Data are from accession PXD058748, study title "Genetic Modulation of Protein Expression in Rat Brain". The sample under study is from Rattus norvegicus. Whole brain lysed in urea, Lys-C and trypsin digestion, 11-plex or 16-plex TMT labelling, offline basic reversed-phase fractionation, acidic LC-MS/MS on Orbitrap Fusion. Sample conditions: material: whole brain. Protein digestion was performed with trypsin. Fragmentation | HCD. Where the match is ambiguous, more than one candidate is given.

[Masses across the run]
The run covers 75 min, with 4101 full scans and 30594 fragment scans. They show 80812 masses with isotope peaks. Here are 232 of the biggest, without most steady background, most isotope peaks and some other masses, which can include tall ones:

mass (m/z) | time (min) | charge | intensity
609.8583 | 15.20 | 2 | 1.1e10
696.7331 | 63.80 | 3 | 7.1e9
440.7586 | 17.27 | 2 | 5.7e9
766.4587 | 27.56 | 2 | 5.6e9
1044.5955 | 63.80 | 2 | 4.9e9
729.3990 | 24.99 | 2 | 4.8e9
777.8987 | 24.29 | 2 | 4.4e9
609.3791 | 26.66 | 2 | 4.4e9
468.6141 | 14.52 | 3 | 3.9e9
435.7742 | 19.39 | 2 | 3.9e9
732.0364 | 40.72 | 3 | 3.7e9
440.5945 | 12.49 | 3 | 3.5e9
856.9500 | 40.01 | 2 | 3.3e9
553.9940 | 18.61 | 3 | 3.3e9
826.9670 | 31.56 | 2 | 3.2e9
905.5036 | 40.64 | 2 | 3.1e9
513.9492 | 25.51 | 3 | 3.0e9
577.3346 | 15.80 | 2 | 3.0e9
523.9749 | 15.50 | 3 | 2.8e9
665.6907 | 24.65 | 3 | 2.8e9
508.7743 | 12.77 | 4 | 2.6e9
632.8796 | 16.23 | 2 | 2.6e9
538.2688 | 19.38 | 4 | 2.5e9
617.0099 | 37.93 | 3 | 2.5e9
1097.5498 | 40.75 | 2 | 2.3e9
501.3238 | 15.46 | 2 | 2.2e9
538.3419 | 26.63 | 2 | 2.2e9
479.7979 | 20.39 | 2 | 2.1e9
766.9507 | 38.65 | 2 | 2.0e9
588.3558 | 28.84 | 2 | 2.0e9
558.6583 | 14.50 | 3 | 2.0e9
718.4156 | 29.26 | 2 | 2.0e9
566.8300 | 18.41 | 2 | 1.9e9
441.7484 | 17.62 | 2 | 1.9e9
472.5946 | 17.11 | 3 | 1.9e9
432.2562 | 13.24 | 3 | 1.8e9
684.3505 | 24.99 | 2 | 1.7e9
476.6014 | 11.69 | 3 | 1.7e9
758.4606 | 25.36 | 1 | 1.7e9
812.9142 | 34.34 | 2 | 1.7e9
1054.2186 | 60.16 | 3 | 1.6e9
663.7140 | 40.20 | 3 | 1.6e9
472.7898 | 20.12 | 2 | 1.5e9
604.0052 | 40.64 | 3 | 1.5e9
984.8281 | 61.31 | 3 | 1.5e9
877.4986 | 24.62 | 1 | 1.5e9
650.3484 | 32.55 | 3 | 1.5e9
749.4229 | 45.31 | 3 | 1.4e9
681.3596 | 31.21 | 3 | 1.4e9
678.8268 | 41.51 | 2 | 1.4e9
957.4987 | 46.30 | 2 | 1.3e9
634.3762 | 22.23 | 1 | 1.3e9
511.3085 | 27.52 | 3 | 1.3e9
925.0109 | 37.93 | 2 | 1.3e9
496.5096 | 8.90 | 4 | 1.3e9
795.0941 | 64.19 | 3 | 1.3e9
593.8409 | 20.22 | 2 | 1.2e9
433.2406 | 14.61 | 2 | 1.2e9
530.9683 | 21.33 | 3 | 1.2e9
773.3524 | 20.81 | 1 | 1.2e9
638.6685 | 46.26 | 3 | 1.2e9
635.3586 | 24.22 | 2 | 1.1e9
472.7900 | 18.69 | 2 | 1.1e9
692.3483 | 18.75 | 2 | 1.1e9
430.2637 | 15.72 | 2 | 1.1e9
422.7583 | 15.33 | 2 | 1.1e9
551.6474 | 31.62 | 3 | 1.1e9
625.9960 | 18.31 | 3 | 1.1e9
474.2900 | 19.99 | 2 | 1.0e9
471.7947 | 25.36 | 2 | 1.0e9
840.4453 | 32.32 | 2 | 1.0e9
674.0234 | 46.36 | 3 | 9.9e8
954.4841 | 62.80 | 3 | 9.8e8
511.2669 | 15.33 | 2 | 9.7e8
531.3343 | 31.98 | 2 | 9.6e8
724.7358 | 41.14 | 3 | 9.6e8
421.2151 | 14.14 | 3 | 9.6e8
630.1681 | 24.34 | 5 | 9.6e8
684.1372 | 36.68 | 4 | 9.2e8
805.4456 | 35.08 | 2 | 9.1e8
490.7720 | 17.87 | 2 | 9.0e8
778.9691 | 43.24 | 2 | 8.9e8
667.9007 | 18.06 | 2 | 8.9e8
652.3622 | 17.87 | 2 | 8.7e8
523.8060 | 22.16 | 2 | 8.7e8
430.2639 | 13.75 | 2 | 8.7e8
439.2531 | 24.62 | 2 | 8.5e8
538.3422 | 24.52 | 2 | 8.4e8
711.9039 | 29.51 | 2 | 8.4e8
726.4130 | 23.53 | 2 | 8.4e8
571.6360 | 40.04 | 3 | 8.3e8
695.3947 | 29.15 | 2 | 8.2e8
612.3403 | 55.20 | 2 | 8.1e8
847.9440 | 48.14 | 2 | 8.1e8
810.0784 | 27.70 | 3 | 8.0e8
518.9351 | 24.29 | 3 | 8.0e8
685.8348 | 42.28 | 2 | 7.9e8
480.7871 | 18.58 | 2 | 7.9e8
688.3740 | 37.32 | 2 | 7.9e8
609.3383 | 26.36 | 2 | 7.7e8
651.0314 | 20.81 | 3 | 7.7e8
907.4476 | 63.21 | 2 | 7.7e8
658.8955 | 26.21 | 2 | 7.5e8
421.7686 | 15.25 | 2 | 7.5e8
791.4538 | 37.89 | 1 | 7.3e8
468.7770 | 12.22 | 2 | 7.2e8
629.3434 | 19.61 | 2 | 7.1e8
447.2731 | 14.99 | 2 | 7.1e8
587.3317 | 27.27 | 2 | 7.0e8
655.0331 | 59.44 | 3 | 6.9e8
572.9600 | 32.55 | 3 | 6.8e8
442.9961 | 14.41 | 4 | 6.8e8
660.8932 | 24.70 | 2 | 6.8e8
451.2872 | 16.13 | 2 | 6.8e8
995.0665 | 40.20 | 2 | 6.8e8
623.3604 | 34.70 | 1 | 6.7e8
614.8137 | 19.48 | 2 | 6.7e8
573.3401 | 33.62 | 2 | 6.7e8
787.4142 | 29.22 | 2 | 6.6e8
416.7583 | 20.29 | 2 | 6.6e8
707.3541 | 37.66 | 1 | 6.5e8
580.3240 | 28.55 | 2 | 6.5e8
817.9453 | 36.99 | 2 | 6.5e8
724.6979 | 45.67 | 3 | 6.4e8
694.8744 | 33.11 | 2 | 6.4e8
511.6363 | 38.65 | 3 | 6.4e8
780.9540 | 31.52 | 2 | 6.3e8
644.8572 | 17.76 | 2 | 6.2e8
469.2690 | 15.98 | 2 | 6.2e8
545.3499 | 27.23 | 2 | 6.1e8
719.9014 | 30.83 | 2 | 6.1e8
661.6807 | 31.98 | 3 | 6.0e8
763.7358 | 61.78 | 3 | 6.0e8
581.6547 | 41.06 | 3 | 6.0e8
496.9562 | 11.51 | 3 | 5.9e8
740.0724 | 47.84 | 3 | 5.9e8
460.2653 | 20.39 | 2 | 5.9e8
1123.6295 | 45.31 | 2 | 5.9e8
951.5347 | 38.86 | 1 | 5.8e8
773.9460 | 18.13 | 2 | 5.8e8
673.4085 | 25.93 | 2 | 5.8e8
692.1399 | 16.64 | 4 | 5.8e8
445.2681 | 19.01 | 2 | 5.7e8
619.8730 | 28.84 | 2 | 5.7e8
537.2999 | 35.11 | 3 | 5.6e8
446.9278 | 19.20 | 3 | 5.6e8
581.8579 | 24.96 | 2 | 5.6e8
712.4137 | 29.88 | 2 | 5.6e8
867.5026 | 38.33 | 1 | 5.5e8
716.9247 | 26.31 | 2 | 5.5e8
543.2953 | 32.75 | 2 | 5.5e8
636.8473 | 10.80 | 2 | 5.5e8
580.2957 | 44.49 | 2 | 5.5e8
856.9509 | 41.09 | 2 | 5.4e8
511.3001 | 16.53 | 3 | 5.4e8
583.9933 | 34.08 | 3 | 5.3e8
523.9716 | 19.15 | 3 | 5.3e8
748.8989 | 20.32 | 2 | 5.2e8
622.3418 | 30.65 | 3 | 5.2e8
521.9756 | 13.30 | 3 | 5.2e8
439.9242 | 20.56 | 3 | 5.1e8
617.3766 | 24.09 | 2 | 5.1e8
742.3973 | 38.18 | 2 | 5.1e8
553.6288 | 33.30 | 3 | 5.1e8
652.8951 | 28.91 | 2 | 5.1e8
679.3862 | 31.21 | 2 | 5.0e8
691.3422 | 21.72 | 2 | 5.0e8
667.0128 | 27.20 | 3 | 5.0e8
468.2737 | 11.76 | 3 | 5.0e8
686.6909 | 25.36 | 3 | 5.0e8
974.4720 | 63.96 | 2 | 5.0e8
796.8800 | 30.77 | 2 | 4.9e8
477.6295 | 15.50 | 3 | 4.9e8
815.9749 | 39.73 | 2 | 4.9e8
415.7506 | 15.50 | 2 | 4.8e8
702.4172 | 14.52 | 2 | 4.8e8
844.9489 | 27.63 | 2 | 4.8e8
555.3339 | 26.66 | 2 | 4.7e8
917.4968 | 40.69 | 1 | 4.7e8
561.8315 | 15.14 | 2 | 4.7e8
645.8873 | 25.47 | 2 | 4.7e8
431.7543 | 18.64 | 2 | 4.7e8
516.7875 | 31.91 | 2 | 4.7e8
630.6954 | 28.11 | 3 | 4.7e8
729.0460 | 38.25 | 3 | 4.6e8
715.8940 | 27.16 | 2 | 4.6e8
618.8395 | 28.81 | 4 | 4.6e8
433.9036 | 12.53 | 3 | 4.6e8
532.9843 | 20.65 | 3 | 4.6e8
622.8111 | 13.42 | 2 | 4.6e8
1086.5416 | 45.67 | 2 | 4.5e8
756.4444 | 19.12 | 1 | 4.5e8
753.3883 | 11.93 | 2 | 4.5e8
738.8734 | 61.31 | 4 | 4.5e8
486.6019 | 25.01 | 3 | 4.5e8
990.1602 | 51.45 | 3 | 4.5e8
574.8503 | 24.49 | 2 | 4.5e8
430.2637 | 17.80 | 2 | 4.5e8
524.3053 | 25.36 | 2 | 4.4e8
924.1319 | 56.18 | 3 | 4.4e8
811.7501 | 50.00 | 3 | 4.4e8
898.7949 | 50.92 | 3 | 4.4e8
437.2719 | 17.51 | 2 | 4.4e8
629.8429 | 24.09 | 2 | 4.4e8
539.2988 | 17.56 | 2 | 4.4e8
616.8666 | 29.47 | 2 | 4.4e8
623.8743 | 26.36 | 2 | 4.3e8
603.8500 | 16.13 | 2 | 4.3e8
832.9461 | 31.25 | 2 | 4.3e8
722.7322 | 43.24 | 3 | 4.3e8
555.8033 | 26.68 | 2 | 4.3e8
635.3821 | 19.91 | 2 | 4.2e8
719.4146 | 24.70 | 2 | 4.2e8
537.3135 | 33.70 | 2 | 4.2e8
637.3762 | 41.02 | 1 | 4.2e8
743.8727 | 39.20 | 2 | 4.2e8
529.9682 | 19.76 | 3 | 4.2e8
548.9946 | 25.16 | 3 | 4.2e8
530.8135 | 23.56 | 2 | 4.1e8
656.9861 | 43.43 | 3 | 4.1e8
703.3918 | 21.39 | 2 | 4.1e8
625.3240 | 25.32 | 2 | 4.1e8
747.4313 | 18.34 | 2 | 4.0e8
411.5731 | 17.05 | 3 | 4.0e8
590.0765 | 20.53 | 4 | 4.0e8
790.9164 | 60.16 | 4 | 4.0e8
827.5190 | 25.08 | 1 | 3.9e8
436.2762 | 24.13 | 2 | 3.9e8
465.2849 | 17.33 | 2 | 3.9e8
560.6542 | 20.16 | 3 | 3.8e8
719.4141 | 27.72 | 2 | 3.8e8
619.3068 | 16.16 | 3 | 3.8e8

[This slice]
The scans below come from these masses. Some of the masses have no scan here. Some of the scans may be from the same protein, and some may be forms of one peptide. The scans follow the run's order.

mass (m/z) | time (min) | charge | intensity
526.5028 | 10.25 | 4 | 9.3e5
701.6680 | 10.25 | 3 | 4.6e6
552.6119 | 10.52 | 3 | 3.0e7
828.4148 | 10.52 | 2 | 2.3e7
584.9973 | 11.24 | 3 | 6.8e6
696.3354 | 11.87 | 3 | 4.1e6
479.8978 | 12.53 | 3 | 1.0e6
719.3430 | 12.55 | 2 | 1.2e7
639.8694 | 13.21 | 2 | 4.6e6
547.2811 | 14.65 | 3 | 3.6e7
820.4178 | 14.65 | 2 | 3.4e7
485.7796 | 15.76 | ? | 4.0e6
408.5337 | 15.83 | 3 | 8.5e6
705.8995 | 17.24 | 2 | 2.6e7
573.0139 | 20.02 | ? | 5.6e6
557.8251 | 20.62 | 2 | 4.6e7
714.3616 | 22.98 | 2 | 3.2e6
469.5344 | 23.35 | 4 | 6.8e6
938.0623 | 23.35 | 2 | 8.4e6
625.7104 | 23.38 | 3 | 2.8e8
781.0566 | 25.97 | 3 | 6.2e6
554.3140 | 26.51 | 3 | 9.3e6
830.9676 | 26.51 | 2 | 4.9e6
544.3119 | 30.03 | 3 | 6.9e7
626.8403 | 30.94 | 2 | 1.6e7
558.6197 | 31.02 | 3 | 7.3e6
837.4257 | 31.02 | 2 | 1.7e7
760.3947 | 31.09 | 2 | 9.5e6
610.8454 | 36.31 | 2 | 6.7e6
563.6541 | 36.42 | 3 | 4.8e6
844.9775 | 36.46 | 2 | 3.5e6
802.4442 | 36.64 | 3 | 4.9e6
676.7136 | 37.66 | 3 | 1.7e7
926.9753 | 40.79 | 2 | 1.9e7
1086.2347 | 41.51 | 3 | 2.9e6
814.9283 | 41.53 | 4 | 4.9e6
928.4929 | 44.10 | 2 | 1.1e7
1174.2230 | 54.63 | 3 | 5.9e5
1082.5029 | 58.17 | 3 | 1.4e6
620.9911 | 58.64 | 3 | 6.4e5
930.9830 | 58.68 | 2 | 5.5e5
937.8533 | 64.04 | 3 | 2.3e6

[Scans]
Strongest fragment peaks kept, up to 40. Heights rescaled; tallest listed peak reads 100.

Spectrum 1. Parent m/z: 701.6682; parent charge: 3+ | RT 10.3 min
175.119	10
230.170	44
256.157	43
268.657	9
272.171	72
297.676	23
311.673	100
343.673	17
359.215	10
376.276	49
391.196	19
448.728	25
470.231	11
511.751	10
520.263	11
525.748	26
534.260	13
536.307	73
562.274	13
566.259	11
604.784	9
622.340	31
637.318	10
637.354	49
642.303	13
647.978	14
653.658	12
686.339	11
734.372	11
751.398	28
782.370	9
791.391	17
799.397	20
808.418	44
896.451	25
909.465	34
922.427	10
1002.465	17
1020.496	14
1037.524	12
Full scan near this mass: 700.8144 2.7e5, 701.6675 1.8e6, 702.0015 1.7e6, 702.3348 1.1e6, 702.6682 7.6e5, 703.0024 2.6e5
Ions assigned:
230.170,intact tag
268.657,y2++
359.215,b1
376.276,y1
536.307,y2
637.354,y3
686.339,b4-CH4SO
734.372,y4-NH3
751.398,y4
791.391,y5-NH3
808.418,y5
909.465,y6
1002.465,b6-CH4SO
1020.496,y7-NH3
1037.524,y7
Proposed peptides:
1. [TMT6plex]-EM[Oxidation]PM[Oxidation]C[Carbamidomethyl]RQTGNTC[Carbamidomethyl]K[TMT6plex] (99%)
Source protein: Synaptophysin (Syp, P07825)

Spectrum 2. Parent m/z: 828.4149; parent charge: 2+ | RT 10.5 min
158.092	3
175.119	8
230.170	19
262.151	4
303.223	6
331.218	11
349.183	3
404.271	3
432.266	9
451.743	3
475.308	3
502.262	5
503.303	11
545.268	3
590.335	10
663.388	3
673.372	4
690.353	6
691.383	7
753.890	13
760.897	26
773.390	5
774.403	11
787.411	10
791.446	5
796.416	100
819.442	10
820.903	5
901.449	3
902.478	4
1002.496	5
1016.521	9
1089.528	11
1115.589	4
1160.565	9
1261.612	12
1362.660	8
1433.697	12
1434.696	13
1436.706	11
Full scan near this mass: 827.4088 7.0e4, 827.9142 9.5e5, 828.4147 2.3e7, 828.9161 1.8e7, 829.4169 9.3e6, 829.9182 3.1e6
Ions assigned:
158.092,y1-NH3
175.119,y1
230.170,intact tag
262.151,y2
303.223,a1
331.218,b1
349.183,y3
404.271,a2
432.266,b2
475.308,a3
503.303,b3
590.335,b4
663.388,a5
673.372,b5-H2O
690.353,y6
691.383,b5
773.390,y7-CH4SO
791.446,a6
796.416,prec-CH4SO++
819.442,b6
901.449,y8-CH4SO
902.478,b7-CH4SO
1002.496,y9-CH4SO
1016.521,b8-CH4SO
1089.528,y10-CH4SO
1115.589,b9-CH4SO
1160.565,y11-CH4SO
1261.612,y12-CH4SO
Proposed peptides:
1. [TMT6plex]-TTASTQM[Oxidation]NVQSSR (99%)
Source protein: Kinesin-like protein KIF21A (Kif21a, D3ZCG2)

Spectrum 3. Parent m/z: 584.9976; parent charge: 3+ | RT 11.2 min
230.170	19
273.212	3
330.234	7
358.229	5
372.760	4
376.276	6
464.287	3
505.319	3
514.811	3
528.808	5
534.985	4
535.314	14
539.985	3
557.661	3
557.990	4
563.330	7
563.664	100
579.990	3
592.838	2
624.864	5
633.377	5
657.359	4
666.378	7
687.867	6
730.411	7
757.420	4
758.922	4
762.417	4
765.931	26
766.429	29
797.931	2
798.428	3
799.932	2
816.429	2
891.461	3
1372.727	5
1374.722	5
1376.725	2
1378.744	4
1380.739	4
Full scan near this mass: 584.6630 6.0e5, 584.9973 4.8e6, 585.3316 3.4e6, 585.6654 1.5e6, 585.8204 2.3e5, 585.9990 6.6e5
Ions assigned:
230.170,intact tag
330.234,a1
358.229,b1
376.276,y1
505.319,y2
563.664,prec-CH4SO+++
624.864,y6++
633.377,y3
762.417,y4
891.461,y5
Proposed peptides:
1. [TMT6plex]-QM[Oxidation]K[TMT6plex]EEQEK[TMT6plex] (90%)
Source protein: Kinesin-like protein KIF21A (Kif21a, D3ZCG2)

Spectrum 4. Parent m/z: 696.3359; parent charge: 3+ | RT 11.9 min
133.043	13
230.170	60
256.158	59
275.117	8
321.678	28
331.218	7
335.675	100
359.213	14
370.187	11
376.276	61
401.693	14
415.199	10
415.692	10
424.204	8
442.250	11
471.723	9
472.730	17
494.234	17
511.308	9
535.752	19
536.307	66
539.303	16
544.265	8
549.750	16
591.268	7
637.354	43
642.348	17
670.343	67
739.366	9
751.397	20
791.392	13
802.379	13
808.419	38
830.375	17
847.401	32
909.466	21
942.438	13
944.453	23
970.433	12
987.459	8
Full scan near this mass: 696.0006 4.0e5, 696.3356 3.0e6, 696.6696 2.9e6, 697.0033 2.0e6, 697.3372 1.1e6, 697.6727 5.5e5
Ions assigned:
133.043,imm C(cam)
230.170,intact tag
331.218,a1
359.213,b1
376.276,y1
536.307,y2
637.354,y3
670.343,b4-CH4SO
751.397,y4
791.392,y5-NH3
808.419,y5
830.375,b5-CH4SO
909.466,y6
Proposed peptides:
1. [TMT6plex]-EMPM[Oxidation]C[Carbamidomethyl]RQTGNTC[Carbamidomethyl]K[TMT6plex] (50%)
2. [TMT6plex]-EM[Oxidation]PMC[Carbamidomethyl]RQTGNTC[Carbamidomethyl]K[TMT6plex] (50%)
Source protein: Synaptophysin (Syp, P07825)

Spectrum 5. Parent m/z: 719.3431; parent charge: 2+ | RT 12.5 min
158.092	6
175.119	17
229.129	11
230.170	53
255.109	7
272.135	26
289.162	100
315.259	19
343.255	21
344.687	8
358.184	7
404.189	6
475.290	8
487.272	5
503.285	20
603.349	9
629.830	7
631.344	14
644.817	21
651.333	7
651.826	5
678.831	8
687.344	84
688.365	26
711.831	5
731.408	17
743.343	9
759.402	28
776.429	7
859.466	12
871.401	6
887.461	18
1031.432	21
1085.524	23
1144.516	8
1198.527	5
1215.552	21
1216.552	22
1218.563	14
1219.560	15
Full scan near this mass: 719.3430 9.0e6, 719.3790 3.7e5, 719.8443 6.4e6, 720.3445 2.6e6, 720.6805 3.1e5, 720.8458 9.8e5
Ions assigned:
158.092,y1-NH3
175.119,y1
230.170,intact tag
272.135,y2-NH3
289.162,y2
315.259,a1
343.255,b1
404.189,y3
475.290,a2
503.285,b2
603.349,a3
631.344,b3
687.344,prec-CH4SO++
688.365,b4
731.408,a5
743.343,y7-CH4SO
759.402,b5
859.466,a6
871.401,y8-CH4SO
887.461,b6
1031.432,y9-CH4SO
1085.524,b8-CH4SO
Proposed peptides:
1. [TMT6plex]-LC[Carbamidomethyl]QGAQM[Oxidation]DNR (99%)
Source protein: Nuclear receptor coactivator 7 (Ncoa7, F1LWN1)

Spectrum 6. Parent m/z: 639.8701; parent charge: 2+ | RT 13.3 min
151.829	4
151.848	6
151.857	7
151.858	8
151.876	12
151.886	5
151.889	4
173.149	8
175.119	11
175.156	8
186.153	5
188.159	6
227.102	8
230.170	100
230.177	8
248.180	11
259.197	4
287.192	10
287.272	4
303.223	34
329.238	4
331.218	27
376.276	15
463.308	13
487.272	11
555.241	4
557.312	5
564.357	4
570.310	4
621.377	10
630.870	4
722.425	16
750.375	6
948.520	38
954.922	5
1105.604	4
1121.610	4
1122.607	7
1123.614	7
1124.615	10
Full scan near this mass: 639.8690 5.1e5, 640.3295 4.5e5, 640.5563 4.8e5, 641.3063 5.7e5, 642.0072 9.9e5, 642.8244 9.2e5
Ions assigned:
230.170,intact tag
303.223,a1
331.218,b1
376.276,y1
463.308,y2
557.312,b3
564.357,y3
621.377,y4
630.870,prec-H2O++
722.425,y5
948.520,y7
Proposed peptides:
1. [TMT6plex]-TPETGTSK[TMT6plex] (99%)
Source protein: Amino acid transporter (Slc1a4, A6JQ21)

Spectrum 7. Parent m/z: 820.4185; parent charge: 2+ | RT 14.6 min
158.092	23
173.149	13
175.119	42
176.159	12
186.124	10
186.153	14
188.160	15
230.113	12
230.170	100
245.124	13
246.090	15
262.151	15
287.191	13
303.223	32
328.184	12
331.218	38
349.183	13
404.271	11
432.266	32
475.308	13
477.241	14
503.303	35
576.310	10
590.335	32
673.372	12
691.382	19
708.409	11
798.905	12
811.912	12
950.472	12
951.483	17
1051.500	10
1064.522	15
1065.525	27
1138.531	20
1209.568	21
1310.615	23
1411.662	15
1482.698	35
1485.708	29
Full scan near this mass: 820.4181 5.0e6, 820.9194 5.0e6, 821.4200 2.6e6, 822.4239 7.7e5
Compared with scan 2, the neutral mass is about 15.99 Da lighter. Recurring here: scan 2's b1, b2, b3, b4, b5, y1, y2 and y3.
Ions assigned:
158.092,y1-NH3
175.119,y1
230.113,int(TQ)
230.170,intact tag
245.124,y2-NH3
246.090,int(MN)
262.151,y2
303.223,a1
331.218,b1
349.183,y3
404.271,a2
432.266,b2
475.308,a3
477.241,y4
503.303,b3
576.310,y5
590.335,b4
673.372,b5-H2O
691.382,b5
1064.522,b8
Proposed peptides:
1. [TMT6plex]-TTASTQMNVQSSR (99%)
Source protein: Kinesin-like protein KIF21A (Kif21a, D3ZCG2)

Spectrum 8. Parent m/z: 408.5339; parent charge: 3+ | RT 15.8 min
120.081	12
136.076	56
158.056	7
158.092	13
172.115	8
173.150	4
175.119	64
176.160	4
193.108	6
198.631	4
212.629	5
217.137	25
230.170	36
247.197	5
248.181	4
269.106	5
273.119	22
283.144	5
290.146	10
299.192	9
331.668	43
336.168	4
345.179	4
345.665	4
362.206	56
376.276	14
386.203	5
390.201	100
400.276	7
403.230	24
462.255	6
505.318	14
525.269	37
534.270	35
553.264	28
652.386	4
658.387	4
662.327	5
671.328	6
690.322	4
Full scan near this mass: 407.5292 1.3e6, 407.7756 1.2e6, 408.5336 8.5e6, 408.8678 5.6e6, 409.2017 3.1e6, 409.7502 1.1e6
Ions assigned:
136.076,imm Y
158.092,y1-NH3
175.119,y1
230.170,intact tag
269.106,int(HM)
273.119,y2-NH3
290.146,y2
336.168,y5++
345.665,b3++
362.206,a1
386.203,y3-NH3
390.201,b1
403.230,y3
525.269,a2
534.270,y4
553.264,b2
662.327,a3
671.328,y5
690.322,b3
Proposed peptides:
1. [TMT6plex]-C[Carbamidomethyl]YHMIDR (99%)
Source protein: Caytaxin (Atcay, Q1M168)

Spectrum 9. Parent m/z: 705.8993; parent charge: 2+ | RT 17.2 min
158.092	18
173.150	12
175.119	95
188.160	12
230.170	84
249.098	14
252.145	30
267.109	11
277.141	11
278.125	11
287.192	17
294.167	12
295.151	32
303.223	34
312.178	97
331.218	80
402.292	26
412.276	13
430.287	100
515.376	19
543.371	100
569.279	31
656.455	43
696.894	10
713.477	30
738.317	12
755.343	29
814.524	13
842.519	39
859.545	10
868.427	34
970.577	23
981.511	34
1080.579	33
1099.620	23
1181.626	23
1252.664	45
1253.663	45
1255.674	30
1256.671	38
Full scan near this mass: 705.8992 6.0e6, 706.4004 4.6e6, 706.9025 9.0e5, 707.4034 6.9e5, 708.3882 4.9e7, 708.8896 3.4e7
Ions assigned:
158.092,y1-NH3
175.119,y1
230.170,intact tag
249.098,int(EH-H2O)
267.109,int(EH)
294.167,y2-H2O
295.151,y2-NH3
303.223,a1
312.178,y2
331.218,b1
402.292,a2
412.276,b2-H2O
430.287,b2
515.376,a3
543.371,b3
569.279,y4
656.455,b4
696.894,prec-H2O++
713.477,b5
738.317,y6-NH3
755.343,y6
814.524,a6
842.519,b6
868.427,y7
970.577,b7
981.511,y8
1080.579,y9
1099.620,b8
Proposed peptides:
1. [TMT6plex]-TVIIGEQEHR (99%)
Source protein: Caytaxin (Atcay, Q1M168)

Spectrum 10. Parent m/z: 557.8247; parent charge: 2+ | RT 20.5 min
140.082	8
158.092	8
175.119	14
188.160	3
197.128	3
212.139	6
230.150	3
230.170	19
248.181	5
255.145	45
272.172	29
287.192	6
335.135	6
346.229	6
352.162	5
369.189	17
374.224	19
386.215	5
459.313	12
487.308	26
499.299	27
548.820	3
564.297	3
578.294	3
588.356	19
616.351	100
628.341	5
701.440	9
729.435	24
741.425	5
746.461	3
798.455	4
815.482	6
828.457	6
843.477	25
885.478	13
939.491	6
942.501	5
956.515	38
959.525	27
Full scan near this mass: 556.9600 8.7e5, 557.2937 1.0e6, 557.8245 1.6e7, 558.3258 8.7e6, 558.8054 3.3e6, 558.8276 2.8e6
Ions assigned:
158.092,y1-NH3
175.119,y1
230.170,intact tag
255.145,y2-NH3
272.172,y2
287.192,b1
346.229,a2
369.189,y3-NH3
374.224,b2
386.215,y3
459.313,a3
487.308,b3
499.299,y4
548.820,prec-H2O++
588.356,a4
616.351,b4
628.341,y5
701.440,a5
729.435,b5
741.425,y6
815.482,a6
828.457,y7
843.477,b6
Proposed peptides:
1. [TMT6plex]-GSIEINPR (99%)
Source protein: Quinone oxidoreductase (Cryz, Q6AYT0)

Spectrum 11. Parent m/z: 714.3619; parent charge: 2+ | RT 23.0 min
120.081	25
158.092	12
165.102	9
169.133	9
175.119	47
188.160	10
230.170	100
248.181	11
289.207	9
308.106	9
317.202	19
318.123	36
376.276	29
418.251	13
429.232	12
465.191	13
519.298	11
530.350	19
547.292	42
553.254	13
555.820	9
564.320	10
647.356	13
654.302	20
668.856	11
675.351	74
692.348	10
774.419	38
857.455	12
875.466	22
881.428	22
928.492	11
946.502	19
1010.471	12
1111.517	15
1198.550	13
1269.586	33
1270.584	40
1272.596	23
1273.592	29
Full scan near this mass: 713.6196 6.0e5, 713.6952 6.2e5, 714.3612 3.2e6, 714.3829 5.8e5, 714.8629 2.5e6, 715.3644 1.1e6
Ions assigned:
120.081,imm F
158.092,y1-NH3
175.119,y1
230.170,intact tag
289.207,a1
308.106,int(FC[Carbamidomethyl])
317.202,b1
318.123,y2-NH3
418.251,b2
465.191,y3-NH3
519.298,a3
547.292,b3
553.254,y4
647.356,a4
654.302,y5
675.351,b4
774.419,b5
857.455,b6-H2O
875.466,b6
881.428,y7
928.492,b7-H2O
946.502,b7
1010.471,y8
1111.517,y9
Proposed peptides:
1. [TMT6plex]-STEQVTAFC[Carbamidomethyl]R (99%)
Source protein: TIAM Rac1 associated GEF 1 (Tiam1, A0ABK0LCY7)

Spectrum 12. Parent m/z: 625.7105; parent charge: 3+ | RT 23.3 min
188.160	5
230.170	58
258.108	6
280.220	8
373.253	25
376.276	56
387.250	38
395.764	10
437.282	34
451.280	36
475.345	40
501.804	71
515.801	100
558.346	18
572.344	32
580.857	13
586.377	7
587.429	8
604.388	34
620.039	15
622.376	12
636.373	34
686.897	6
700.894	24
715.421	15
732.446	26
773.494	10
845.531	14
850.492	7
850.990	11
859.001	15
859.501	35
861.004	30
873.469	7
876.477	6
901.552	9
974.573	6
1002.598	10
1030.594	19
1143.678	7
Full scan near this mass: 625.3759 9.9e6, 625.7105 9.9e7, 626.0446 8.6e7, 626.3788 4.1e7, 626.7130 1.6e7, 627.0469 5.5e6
Ions assigned:
230.170,intact tag
258.108,int(EQ)
376.276,y1
387.250,b3++
451.280,b4++
475.345,y2
515.801,b5++
572.344,b6++
586.377,y3-H2O
587.429,b1
604.388,y3
620.039,prec-NH3+++
636.373,b7++
700.894,b8++
715.421,y4-NH3
732.446,y4
773.494,b3
845.531,y5
901.552,b4
974.573,y6
1002.598,a5
1030.594,b5
1143.678,b6
Proposed peptides:
1. [TMT6plex]-K[TMT6plex]GEQELQEVK[TMT6plex] (99%)
Source protein: Amino acid transporter (Slc1a4, A6JQ21)

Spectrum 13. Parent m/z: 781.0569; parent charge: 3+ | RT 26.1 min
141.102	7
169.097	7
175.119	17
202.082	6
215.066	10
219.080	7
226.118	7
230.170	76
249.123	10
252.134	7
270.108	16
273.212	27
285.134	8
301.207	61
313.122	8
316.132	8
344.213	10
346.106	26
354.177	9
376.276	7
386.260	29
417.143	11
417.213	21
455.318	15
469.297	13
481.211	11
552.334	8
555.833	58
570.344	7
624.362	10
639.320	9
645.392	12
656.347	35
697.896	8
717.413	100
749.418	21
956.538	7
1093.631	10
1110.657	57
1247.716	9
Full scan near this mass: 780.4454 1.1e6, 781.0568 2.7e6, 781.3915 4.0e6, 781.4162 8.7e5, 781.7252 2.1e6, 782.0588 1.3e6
Ions assigned:
175.119,y1
215.066,b2
230.170,intact tag
346.106,b3
354.177,int(PQQ)
417.143,b4
555.833,y7++
624.362,y8++
639.320,y5-NH3
656.347,y5
697.896,y9++
1093.631,y7-NH3
1110.657,y7
1247.716,y8
Proposed peptides:
1. [Acetyl]-GDMANSSIEFHPK[TMT6plex]PQQQR (90%)
Source protein: Plasma membrane calcium-transporting ATPase 3 (Atp2b3, Q64568)

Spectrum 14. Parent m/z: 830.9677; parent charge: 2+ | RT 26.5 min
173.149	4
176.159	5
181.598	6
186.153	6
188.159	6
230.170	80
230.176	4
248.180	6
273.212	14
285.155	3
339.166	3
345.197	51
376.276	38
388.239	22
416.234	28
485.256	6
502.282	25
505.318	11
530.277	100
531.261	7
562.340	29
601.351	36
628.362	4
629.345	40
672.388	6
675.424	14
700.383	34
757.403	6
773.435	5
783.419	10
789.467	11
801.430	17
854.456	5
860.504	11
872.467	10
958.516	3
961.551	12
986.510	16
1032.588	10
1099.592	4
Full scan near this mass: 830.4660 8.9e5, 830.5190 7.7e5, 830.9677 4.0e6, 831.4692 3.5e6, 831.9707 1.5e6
Ions assigned:
230.170,intact tag
285.155,int(ANV)
345.197,b1
376.276,y1
388.239,a2
416.234,b2
502.282,a3
505.318,y2
530.277,b3
562.340,y3
601.351,a4
629.345,b4
672.388,a5
675.424,y4
700.383,b5
773.435,a6
783.419,b6-H2O
789.467,y5
801.430,b6
854.456,b7-H2O
860.504,y6
872.467,b7
958.516,a8
961.551,y7
986.510,b8
1032.588,y8
1099.592,b9
Proposed peptides:
1. [TMT6plex]-DANVATANLGEK[TMT6plex] (99%)
Source protein: Secretogranin-1 (Chgb, O35314)

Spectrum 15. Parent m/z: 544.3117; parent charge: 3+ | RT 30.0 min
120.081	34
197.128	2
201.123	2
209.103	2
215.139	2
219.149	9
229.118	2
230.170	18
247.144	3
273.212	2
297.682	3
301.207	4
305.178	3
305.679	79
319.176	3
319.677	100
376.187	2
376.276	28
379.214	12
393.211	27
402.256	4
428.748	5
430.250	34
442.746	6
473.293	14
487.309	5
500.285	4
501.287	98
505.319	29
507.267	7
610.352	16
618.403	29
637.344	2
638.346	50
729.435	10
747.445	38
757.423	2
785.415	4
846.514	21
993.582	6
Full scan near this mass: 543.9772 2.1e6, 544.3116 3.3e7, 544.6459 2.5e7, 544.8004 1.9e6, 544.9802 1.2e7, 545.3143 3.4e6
Ions assigned:
120.081,imm F
201.123,int(VE-CO)
209.103,int(AH)
219.149,int(FV-CO)
229.118,int(VE)
230.170,intact tag
247.144,int(FV)
273.212,a1
301.207,b1
319.677,b4++
376.187,int(FVE)
376.276,y1
393.211,b5++
402.256,a2
430.250,b2
442.746,b6++
473.293,a3
487.309,y2-H2O
501.287,b3
505.319,y2
507.267,b7++
610.352,a4
618.403,y3
638.346,b4
729.435,y4-H2O
747.445,y4
757.423,a5
785.415,b5
846.514,y5
993.582,y6
Proposed peptides:
1. [TMT6plex]-AEAHFVELEK[TMT6plex] (99%)
Source protein: Secretogranin-1 (Chgb, O35314)

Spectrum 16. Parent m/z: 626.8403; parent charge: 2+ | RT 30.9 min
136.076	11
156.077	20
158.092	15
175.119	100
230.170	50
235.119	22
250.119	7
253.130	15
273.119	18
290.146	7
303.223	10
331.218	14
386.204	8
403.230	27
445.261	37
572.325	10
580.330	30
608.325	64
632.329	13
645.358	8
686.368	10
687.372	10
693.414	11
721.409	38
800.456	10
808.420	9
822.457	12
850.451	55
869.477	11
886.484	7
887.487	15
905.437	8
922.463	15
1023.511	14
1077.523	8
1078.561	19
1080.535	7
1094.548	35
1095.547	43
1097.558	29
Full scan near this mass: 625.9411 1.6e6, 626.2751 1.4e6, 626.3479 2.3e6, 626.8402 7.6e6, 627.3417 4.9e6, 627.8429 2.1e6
Ions assigned:
136.076,imm Y
158.092,y1-NH3
175.119,y1
230.170,intact tag
273.119,y2-NH3
290.146,y2
303.223,a1
331.218,b1
386.204,y3-NH3
403.230,y3
445.261,b2
580.330,a3
608.325,b3
645.358,y5
693.414,a4
721.409,b4
808.420,y6
822.457,a5
850.451,b5
905.437,y7-NH3
922.463,y7
1078.561,b7
Proposed peptides:
1. [TMT6plex]-TNYLELDR (99%)
Source protein: Syntaxin binding protein 3 (Stxbp3, Q99PV2)

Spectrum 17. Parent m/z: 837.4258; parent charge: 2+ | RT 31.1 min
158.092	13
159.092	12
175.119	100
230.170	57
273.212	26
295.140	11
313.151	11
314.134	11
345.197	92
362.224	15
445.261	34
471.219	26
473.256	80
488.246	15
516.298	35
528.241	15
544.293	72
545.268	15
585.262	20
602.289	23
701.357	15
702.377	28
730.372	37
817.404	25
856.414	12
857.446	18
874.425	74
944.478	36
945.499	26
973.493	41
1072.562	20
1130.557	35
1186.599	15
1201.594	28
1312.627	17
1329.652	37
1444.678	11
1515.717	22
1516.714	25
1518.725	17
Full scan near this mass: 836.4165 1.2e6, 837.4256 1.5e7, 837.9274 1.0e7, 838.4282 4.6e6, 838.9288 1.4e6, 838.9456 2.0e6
Ions assigned:
158.092,y1-NH3
159.092,imm W
175.119,y1
230.170,intact tag
313.151,int(GGPT)
314.134,int(PTD)
345.197,b1
445.261,a2
471.219,y4-NH3
473.256,b2
488.246,y4
516.298,a3
528.241,y5-NH3
544.293,b3
545.268,y5
585.262,y6-NH3
602.289,y6
701.357,y7
702.377,a4
730.372,b4
817.404,b5
856.414,b6-H2O
857.446,y9
874.425,b6
944.478,y10
945.499,a7
973.493,b7
1072.562,b8
1130.557,y11
1186.599,b10
1201.594,y12
1312.627,y13-NH3
1329.652,y13
Proposed peptides:
1. [TMT6plex]-DQAWSGVVGGPTDR (99%)
Source protein: Cystathionine beta-synthase (Cbs, P32232)

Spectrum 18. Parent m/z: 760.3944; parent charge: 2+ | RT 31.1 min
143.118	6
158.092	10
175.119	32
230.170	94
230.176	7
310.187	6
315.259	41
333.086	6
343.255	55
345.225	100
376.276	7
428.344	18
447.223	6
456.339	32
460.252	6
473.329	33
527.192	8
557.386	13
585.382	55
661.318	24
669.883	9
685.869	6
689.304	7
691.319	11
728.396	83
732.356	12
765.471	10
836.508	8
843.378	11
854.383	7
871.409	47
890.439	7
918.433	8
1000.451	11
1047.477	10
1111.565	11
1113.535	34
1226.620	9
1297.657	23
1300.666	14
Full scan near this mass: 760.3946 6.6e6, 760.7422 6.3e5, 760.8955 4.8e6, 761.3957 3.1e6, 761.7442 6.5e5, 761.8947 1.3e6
Ions assigned:
158.092,y1-NH3
175.119,y1
230.170,intact tag
315.259,a1
333.086,int(C[Carbamidomethyl]DG)
343.255,b1
345.225,y3
428.344,a2
456.339,b2
460.252,y4
557.386,a3
585.382,b3
691.319,y6
728.396,prec-CH4SO++
765.471,b5-CH4SO
836.508,b6-CH4SO
871.409,y8-CH4SO
1000.451,y9-CH4SO
1111.565,b8-CH4SO
1113.535,y10-CH4SO
Proposed peptides:
1. [TMT6plex]-IIEPM[Oxidation]AC[Carbamidomethyl]DGLR (99%)
Source protein: Plasma membrane calcium-transporting ATPase 3 (Atp2b3, Q64568)

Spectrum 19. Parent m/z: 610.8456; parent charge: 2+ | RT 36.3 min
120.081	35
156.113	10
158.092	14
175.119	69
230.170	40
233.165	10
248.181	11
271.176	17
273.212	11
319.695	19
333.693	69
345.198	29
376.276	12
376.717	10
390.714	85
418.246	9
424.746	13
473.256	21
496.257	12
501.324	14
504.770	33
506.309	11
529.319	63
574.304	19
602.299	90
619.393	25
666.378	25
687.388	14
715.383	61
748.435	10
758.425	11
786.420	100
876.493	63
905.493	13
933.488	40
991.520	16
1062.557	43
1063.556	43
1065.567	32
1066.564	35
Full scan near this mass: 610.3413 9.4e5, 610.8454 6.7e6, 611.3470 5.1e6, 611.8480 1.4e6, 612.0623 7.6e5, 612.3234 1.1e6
Ions assigned:
120.081,imm F
158.092,y1-NH3
175.119,y1
230.170,intact tag
271.176,y2-NH3
345.198,b1
418.246,y3-NH3
473.256,b2
506.309,y4
574.304,a3
602.299,b3
619.393,y5
687.388,a4
715.383,b4
748.435,y6
758.425,a5
786.420,b5
876.493,y7
905.493,a6
933.488,b6
Proposed peptides:
1. [TMT6plex]-DQEIAFLR (99%)
Source protein: TNF receptor associated factor 7 (Traf7, A0A8I6AMJ5)

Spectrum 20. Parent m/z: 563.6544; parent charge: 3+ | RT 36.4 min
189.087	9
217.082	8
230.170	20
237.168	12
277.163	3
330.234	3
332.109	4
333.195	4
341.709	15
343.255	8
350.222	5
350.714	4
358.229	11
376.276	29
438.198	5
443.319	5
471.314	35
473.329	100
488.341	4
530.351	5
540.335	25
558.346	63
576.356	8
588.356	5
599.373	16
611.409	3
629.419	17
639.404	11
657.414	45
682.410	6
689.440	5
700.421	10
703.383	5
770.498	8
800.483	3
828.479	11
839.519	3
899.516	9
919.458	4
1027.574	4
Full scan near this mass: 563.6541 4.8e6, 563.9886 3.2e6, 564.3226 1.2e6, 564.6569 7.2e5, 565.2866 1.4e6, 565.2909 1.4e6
Ions assigned:
189.087,int(SE-CO)
217.082,int(SE)
230.170,intact tag
237.168,y2++
330.234,a2
332.109,int(SED)
358.229,b2
376.276,y1
443.319,a3
471.314,b3
473.329,y2
530.351,a4
540.335,b4-H2O
558.346,b4
588.356,y3
629.419,a5
639.404,b5-H2O
657.414,b5
703.383,y4
770.498,b6
839.519,b7-H2O
919.458,y6
Proposed peptides:
1. [TMT6plex]-GALSVISEDDPK[TMT6plex] (99%)
Source protein: FHF complex subunit HOOK interacting protein 2A (Fhip2a, D4A3I5)

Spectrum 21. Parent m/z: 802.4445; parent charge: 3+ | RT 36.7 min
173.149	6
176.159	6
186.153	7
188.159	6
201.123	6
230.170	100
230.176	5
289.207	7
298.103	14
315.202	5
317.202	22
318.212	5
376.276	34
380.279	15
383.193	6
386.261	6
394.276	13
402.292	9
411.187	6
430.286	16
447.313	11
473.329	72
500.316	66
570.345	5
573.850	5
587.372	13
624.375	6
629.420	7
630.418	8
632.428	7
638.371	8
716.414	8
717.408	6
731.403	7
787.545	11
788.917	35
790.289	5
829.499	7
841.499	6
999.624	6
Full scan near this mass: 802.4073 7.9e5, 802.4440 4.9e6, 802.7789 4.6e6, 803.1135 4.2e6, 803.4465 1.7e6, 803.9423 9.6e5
Ions assigned:
230.170,intact tag
289.207,a1
317.202,b1
376.276,y1
394.276,b3++
402.292,a2
430.286,b2
473.329,y2
500.316,b5++
570.345,y3-NH3
573.850,b6++
587.372,y3
638.371,b7++
716.414,y4
717.408,int(K[TMT6plex]PDF)
731.403,b9++
787.545,b3
788.917,b10++
829.499,y5
999.624,b5
Proposed peptides:
1. [TMT6plex]-SLK[TMT6plex]PDFEGEDLENPK[TMT6plex] (99%)
Source protein: Stonin-2 (Ston2, D4AB66)

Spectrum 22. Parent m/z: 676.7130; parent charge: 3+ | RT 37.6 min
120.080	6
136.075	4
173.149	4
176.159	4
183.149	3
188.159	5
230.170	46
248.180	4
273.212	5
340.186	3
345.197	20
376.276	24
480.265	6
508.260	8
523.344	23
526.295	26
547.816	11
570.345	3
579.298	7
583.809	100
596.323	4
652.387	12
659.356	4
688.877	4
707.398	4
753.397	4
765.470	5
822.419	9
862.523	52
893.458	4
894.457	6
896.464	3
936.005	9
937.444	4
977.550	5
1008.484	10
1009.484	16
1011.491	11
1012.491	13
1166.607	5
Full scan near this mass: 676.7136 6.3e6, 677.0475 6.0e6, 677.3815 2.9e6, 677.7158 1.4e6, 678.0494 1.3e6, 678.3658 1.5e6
Ions assigned:
120.080,imm F
136.075,imm Y
230.170,intact tag
340.186,int(PLE)
345.197,b1
376.276,y1
480.265,a2
508.260,b2
523.344,y2
526.295,b5++
579.298,b3
583.809,b6++
652.387,y3
659.356,int(AK[TMT6plex]DD)
688.877,b8++
753.397,b9++
765.470,y4
862.523,y5
977.550,y6
1166.607,b6
Proposed peptides:
1. [TMT6plex]-DYAK[TMT6plex]DDPLEFK[TMT6plex] (99%)
Source protein: Integrin subunit alpha V (Itgav, F1LZX9)

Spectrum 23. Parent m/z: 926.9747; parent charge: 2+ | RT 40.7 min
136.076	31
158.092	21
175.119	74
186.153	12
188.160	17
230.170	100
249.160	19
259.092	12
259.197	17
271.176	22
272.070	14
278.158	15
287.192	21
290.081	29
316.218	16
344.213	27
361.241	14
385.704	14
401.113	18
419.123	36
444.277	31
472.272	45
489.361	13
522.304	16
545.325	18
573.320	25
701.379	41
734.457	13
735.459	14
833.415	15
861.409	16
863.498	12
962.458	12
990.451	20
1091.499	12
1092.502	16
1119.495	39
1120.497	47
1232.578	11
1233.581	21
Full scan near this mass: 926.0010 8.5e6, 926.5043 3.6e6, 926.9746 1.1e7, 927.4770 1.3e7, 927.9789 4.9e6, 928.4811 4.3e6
Ions assigned:
136.076,imm Y
158.092,y1-NH3
175.119,y1
230.170,intact tag
259.092,int(EE)
259.197,a1
271.176,y2-NH3
272.070,int(C[Carbamidomethyl]E-H2O)
287.192,b1
290.081,int(C[Carbamidomethyl]E)
316.218,a2
344.213,b2
401.113,int(C[Carbamidomethyl]EE-H2O)
419.123,int(C[Carbamidomethyl]EE)
444.277,a3
472.272,b3
522.304,y4
545.325,a4
573.320,b4
701.379,b5
734.457,y6
833.415,a6
861.409,b6
863.498,y7
962.458,a7
990.451,b7
1091.499,a8
1092.502,a8 isotope
1119.495,b8
1120.497,b8 isotope
1232.578,b9
Proposed peptides:
1. [TMT6plex]-GGQTQC[Carbamidomethyl]EELVAYLR (99%)
Source protein: Integrin subunit alpha V (Itgav, F1LZX9)

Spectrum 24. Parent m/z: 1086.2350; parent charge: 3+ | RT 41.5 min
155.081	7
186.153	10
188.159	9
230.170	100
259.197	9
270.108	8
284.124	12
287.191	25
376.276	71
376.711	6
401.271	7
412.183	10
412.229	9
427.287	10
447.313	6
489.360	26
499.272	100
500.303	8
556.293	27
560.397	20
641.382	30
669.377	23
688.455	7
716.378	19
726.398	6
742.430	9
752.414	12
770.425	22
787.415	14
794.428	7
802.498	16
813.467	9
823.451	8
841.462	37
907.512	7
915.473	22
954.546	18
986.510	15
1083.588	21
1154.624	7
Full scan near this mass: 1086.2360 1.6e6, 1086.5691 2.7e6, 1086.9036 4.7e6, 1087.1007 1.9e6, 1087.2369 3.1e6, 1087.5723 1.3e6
Ions assigned:
230.170,intact tag
284.124,int(PGE)
376.276,y1
401.271,a3
412.183,int(PGEQ)
447.313,y2
500.303,b4
716.378,b6
787.415,b7
794.428,y5
907.512,y6
915.473,b8
986.510,b9
Proposed peptides:
1. [TMT6plex]-AAGASEAQAPGEQASLPAGQTQVLSEMAK[TMT6plex] (90%)
Source protein: GOLD domain-containing protein (Tmed8, A0ABK0M1P8)
Likely also present: [TMT6plex]-GPDGLTALEATDNQAIK[TMT6plex] (2+), giving y2 489.360, b3 499.272, b4 556.293, y3 560.397, b5 669.377, y4 688.455, b6 770.425, y5 802.498, b7 841.462, b8 954.546, b9 1083.588, b10 1154.624

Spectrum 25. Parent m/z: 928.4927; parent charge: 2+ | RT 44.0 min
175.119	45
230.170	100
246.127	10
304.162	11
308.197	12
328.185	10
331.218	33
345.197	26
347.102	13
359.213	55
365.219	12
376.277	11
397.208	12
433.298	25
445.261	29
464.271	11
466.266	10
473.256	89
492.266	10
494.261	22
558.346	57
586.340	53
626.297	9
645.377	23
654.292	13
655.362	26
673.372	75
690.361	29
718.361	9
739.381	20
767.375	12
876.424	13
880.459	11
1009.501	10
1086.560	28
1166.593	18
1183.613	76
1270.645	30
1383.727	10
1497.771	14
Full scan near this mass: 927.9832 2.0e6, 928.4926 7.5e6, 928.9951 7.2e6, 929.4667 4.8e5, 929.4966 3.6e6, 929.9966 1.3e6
Ions assigned:
175.119,y1
230.170,intact tag
304.162,y2
308.197,int(PPL)
331.218,a1
347.102,int(GEC[Carbamidomethyl])
359.213,b1
365.219,int(PPLG)
397.208,int(PLGE)
445.261,a2
473.256,b2
494.261,int(PPLGE)
558.346,a3
586.340,b3
645.377,a4
654.292,int(PPLGEC[Carbamidomethyl])
655.362,b4-H2O
673.372,b4
690.361,y5
876.424,y7
1086.560,y9
1166.593,y10-NH3
1183.613,y10
1270.645,y11
1383.727,y12
1497.771,y13
Proposed peptides:
1. [TMT6plex]-ENLSPPLGEC[Carbamidomethyl]LLER (99%)
Source protein: Prothrombin (F2, P18292)

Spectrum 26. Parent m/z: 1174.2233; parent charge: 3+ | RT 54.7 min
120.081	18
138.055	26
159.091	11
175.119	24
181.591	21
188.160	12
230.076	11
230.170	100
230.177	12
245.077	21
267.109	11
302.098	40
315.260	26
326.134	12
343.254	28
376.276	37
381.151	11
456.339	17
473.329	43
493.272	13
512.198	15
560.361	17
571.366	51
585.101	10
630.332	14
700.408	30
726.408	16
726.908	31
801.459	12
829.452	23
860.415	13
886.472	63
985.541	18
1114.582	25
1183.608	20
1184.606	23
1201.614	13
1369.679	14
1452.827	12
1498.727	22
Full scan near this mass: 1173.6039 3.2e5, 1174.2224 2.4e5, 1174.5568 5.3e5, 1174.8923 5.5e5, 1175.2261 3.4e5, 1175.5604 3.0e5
Ions assigned:
120.081,imm F
175.119,y1
230.076,int(ND)
230.170,intact tag
245.077,int(DE)
267.109,int(HE)
315.260,a1
343.254,b1
381.151,int(HEN)
456.339,b2
571.366,b3
630.332,y5
700.408,b4
801.459,a5
829.452,b5
860.415,y7
886.472,b6
985.541,b7
1114.582,b8
1183.608,b9-H2O
1184.606,y10-CH4SO
1201.614,b9
1369.679,y12-CH4SO
1498.727,y13-CH4SO
Proposed peptides:
1. [TMT6plex]-IIDEEGVESINDMFHENAM[Oxidation]LQTENNNLR (55%)
2. [TMT6plex]-IIDEEGVESINDM[Oxidation]FHENAMLQTENNNLR (35%)
Source protein: Kinesin-like protein KIF21A (Kif21a, D3ZCG2)

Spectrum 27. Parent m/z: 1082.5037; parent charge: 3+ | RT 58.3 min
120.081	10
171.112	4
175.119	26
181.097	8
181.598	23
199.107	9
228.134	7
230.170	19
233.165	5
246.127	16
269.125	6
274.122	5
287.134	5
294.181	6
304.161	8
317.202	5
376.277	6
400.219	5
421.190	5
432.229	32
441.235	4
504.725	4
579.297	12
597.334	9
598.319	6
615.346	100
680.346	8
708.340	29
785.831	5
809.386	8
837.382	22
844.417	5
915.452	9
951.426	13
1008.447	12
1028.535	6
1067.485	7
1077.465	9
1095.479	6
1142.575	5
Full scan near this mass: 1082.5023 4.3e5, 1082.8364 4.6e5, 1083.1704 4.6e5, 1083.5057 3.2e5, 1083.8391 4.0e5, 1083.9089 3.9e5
Ions assigned:
120.081,imm F
171.112,int(PT-CO)
175.119,y1
181.097,int(PT-H2O)
199.107,int(PT)
228.134,int(LN)
230.170,intact tag
246.127,int(C[Carbamidomethyl]L-CO)
274.122,int(C[Carbamidomethyl]L)
287.134,y2-NH3
304.161,y2
317.202,b1
400.219,y3-NH3
421.190,int(C[Carbamidomethyl]LF)
432.229,b2
441.235,int(PTIE)
579.297,b3
597.334,y5-H2O
598.319,y5-NH3
615.346,y5
680.346,a4
708.340,b4
809.386,a5
837.382,b5
844.417,y7
915.452,y8
951.426,b6
1008.447,b7
1028.535,y9
1067.485,a8
1077.465,b8-H2O
1095.479,b8
1142.575,y10
Proposed peptides:
1. [TMT6plex]-SDFEENGSM[Oxidation]DNVC[Carbamidomethyl]LFLNLANDPTIER (99%)
Source protein: V-type proton ATPase subunit B, brain isoform (Atp6v1b2, P62815)

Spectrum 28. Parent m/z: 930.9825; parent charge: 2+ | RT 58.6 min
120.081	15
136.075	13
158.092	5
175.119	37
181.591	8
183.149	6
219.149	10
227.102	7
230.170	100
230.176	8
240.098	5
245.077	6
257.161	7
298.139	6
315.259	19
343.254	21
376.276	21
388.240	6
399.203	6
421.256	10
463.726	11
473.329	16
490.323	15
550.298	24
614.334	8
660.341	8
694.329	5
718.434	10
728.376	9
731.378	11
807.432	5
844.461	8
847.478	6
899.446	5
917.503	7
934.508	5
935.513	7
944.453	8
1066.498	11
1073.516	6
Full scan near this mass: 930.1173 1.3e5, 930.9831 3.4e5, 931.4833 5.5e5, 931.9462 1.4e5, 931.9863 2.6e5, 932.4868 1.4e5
Ions assigned:
120.081,imm F
136.075,imm Y
158.092,y1-NH3
175.119,y1
230.170,intact tag
257.161,y2-NH3
315.259,a1
343.254,b1
421.256,y3
490.323,b2
550.298,y4
718.434,b4
847.478,b5
934.508,b6
Proposed peptides:
1. [TMT6plex]-IFVEESVYDEFVR (99%)
Source protein: Aldehyde dehydrogenase 1A1 (Aldh1a1, P51647)

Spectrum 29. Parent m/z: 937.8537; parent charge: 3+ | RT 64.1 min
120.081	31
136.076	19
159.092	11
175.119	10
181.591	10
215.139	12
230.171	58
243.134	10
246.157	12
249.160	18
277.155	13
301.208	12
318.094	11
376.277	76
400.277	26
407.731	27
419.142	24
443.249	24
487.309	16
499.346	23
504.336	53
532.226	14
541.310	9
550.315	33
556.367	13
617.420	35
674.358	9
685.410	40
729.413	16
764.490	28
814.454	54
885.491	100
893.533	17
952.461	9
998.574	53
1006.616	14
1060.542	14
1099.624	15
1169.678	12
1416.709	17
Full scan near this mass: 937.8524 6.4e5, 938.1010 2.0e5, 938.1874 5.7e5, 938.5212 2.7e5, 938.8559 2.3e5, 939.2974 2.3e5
Ions assigned:
120.081,imm F
136.076,imm Y
215.139,int(LT)
230.171,intact tag
243.134,int(LE)
249.160,int(LY-CO)
277.155,int(LY)
301.208,b1
318.094,int(SDD)
376.277,y1
400.277,b2
419.142,int(TSDD)
487.309,y2-NH3
499.346,b3
504.336,y2
556.367,b4
617.420,y3
685.410,b5
764.490,y4
814.454,b6
885.491,b7
893.533,y5
998.574,b8
1006.616,y6
1099.624,b9
1169.678,y7
1416.709,b12
Proposed peptides:
1. [TMT6plex]-AVVGEEALTSDDLLYLEFLQK[TMT6plex] (99%)
Source protein: V-type proton ATPase subunit B, brain isoform (Atp6v1b2, P62815)

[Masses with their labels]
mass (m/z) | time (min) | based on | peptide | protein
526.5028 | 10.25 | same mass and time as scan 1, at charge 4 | [TMT6plex]-EM[Oxidation]PM[Oxidation]C[Carbamidomethyl]RQTGNTC[Carbamidomethyl]K[TMT6plex] | Syp
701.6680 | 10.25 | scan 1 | [TMT6plex]-EM[Oxidation]PM[Oxidation]C[Carbamidomethyl]RQTGNTC[Carbamidomethyl]K[TMT6plex] | Syp
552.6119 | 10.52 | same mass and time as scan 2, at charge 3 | [TMT6plex]-TTASTQM[Oxidation]NVQSSR | Kif21a
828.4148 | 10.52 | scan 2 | [TMT6plex]-TTASTQM[Oxidation]NVQSSR | Kif21a
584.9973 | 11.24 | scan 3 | [TMT6plex]-QM[Oxidation]K[TMT6plex]EEQEK[TMT6plex] | Kif21a
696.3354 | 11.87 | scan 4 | [TMT6plex]-EMPM[Oxidation]C[Carbamidomethyl]RQTGNTC[Carbamidomethyl]K[TMT6plex] (site uncertain) | Syp
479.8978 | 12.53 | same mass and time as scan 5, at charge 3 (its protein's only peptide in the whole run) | [TMT6plex]-LC[Carbamidomethyl]QGAQM[Oxidation]DNR | Ncoa7 (rests on one peptide)
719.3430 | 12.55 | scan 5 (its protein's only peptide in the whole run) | [TMT6plex]-LC[Carbamidomethyl]QGAQM[Oxidation]DNR | Ncoa7 (rests on one peptide)
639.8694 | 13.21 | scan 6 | [TMT6plex]-TPETGTSK[TMT6plex] | Slc1a4
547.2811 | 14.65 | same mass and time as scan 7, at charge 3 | [TMT6plex]-TTASTQMNVQSSR | Kif21a
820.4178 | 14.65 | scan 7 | [TMT6plex]-TTASTQMNVQSSR | Kif21a
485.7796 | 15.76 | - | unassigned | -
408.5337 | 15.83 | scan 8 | [TMT6plex]-C[Carbamidomethyl]YHMIDR | Atcay
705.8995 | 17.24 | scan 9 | [TMT6plex]-TVIIGEQEHR | Atcay
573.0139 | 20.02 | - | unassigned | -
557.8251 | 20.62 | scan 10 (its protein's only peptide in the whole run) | [TMT6plex]-GSIEINPR | Cryz (rests on one peptide)
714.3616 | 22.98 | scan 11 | [TMT6plex]-STEQVTAFC[Carbamidomethyl]R | Tiam1
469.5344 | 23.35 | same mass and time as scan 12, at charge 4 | [TMT6plex]-K[TMT6plex]GEQELQEVK[TMT6plex] | Slc1a4
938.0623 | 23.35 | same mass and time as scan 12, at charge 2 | [TMT6plex]-K[TMT6plex]GEQELQEVK[TMT6plex] | Slc1a4
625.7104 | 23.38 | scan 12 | [TMT6plex]-K[TMT6plex]GEQELQEVK[TMT6plex] | Slc1a4
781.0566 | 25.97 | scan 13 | [Acetyl]-GDMANSSIEFHPK[TMT6plex]PQQQR | Atp2b3
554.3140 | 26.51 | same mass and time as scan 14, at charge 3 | [TMT6plex]-DANVATANLGEK[TMT6plex] | Chgb
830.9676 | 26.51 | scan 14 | [TMT6plex]-DANVATANLGEK[TMT6plex] | Chgb
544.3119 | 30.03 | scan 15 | [TMT6plex]-AEAHFVELEK[TMT6plex] | Chgb
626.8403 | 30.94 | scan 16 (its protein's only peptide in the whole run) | [TMT6plex]-TNYLELDR | Stxbp3 (rests on one peptide)
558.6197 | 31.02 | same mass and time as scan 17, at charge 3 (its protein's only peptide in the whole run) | [TMT6plex]-DQAWSGVVGGPTDR | Cbs (rests on one peptide)
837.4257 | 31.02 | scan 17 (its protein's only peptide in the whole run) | [TMT6plex]-DQAWSGVVGGPTDR | Cbs (rests on one peptide)
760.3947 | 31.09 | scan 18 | [TMT6plex]-IIEPM[Oxidation]AC[Carbamidomethyl]DGLR | Atp2b3
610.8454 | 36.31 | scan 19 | [TMT6plex]-DQEIAFLR | Traf7
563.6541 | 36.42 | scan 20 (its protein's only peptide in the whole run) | [TMT6plex]-GALSVISEDDPK[TMT6plex] | Fhip2a (rests on one peptide)
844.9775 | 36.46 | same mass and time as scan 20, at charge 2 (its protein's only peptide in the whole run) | [TMT6plex]-GALSVISEDDPK[TMT6plex] | Fhip2a (rests on one peptide)
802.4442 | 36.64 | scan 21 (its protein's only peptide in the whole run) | [TMT6plex]-SLK[TMT6plex]PDFEGEDLENPK[TMT6plex] | Ston2 (rests on one peptide)
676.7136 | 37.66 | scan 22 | [TMT6plex]-DYAK[TMT6plex]DDPLEFK[TMT6plex] | Itgav
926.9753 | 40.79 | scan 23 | [TMT6plex]-GGQTQC[Carbamidomethyl]EELVAYLR | Itgav
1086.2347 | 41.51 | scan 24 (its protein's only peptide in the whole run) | [TMT6plex]-AAGASEAQAPGEQASLPAGQTQVLSEMAK[TMT6plex] | Tmed8 (rests on one peptide)
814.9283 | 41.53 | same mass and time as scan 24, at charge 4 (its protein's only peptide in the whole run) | [TMT6plex]-AAGASEAQAPGEQASLPAGQTQVLSEMAK[TMT6plex] | Tmed8 (rests on one peptide)
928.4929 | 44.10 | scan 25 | [TMT6plex]-ENLSPPLGEC[Carbamidomethyl]LLER | F2
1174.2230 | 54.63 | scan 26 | [TMT6plex]-IIDEEGVESINDMFHENAM[Oxidation]LQTENNNLR (site uncertain) | Kif21a
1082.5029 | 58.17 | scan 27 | [TMT6plex]-SDFEENGSM[Oxidation]DNVC[Carbamidomethyl]LFLNLANDPTIER | Atp6v1b2
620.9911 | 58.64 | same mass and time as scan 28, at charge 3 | [TMT6plex]-IFVEESVYDEFVR | Aldh1a1
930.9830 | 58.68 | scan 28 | [TMT6plex]-IFVEESVYDEFVR | Aldh1a1
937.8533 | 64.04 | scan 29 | [TMT6plex]-AVVGEEALTSDDLLYLEFLQK[TMT6plex] | Atp6v1b2

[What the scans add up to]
- Scans 2, 3, 7 and 26: 3 peptides of Kinesin-like protein KIF21A (Kif21a, D3ZCG2). These scans cover residues 213-225, 409-436 and 778-785 of its 1672 residues.
- Scans 6 and 12: 2 peptides of Amino acid transporter (Slc1a4, A6JQ21). These scans cover residues 21-28 and 481-490 of its 529 residues.
- Scans 8 and 9: 2 peptides of Caytaxin (Atcay, Q1M168). These scans cover residues 156-165 and 253-259 of its 372 residues.
- Scans 13 and 18: 2 peptides of Plasma membrane calcium-transporting ATPase 3 (Atp2b3, Q64568). These scans cover residues 2-19 and 634-644 of its 1258 residues.
- Scans 14 and 15: 2 peptides of Secretogranin-1 (Chgb, O35314). These scans cover residues 216-225 and 311-322 of its 675 residues.
- Scans 22 and 23: 2 peptides of Integrin subunit alpha V (Itgav, F1LZX9). These scans cover residues 109-119 and 560-573 of its 1043 residues.
- Scans 27 and 29: 2 peptides of V-type proton ATPase subunit B, brain isoform (Atp6v1b2, P62815). These scans cover residues 246-271 and 437-457 of its 511 residues.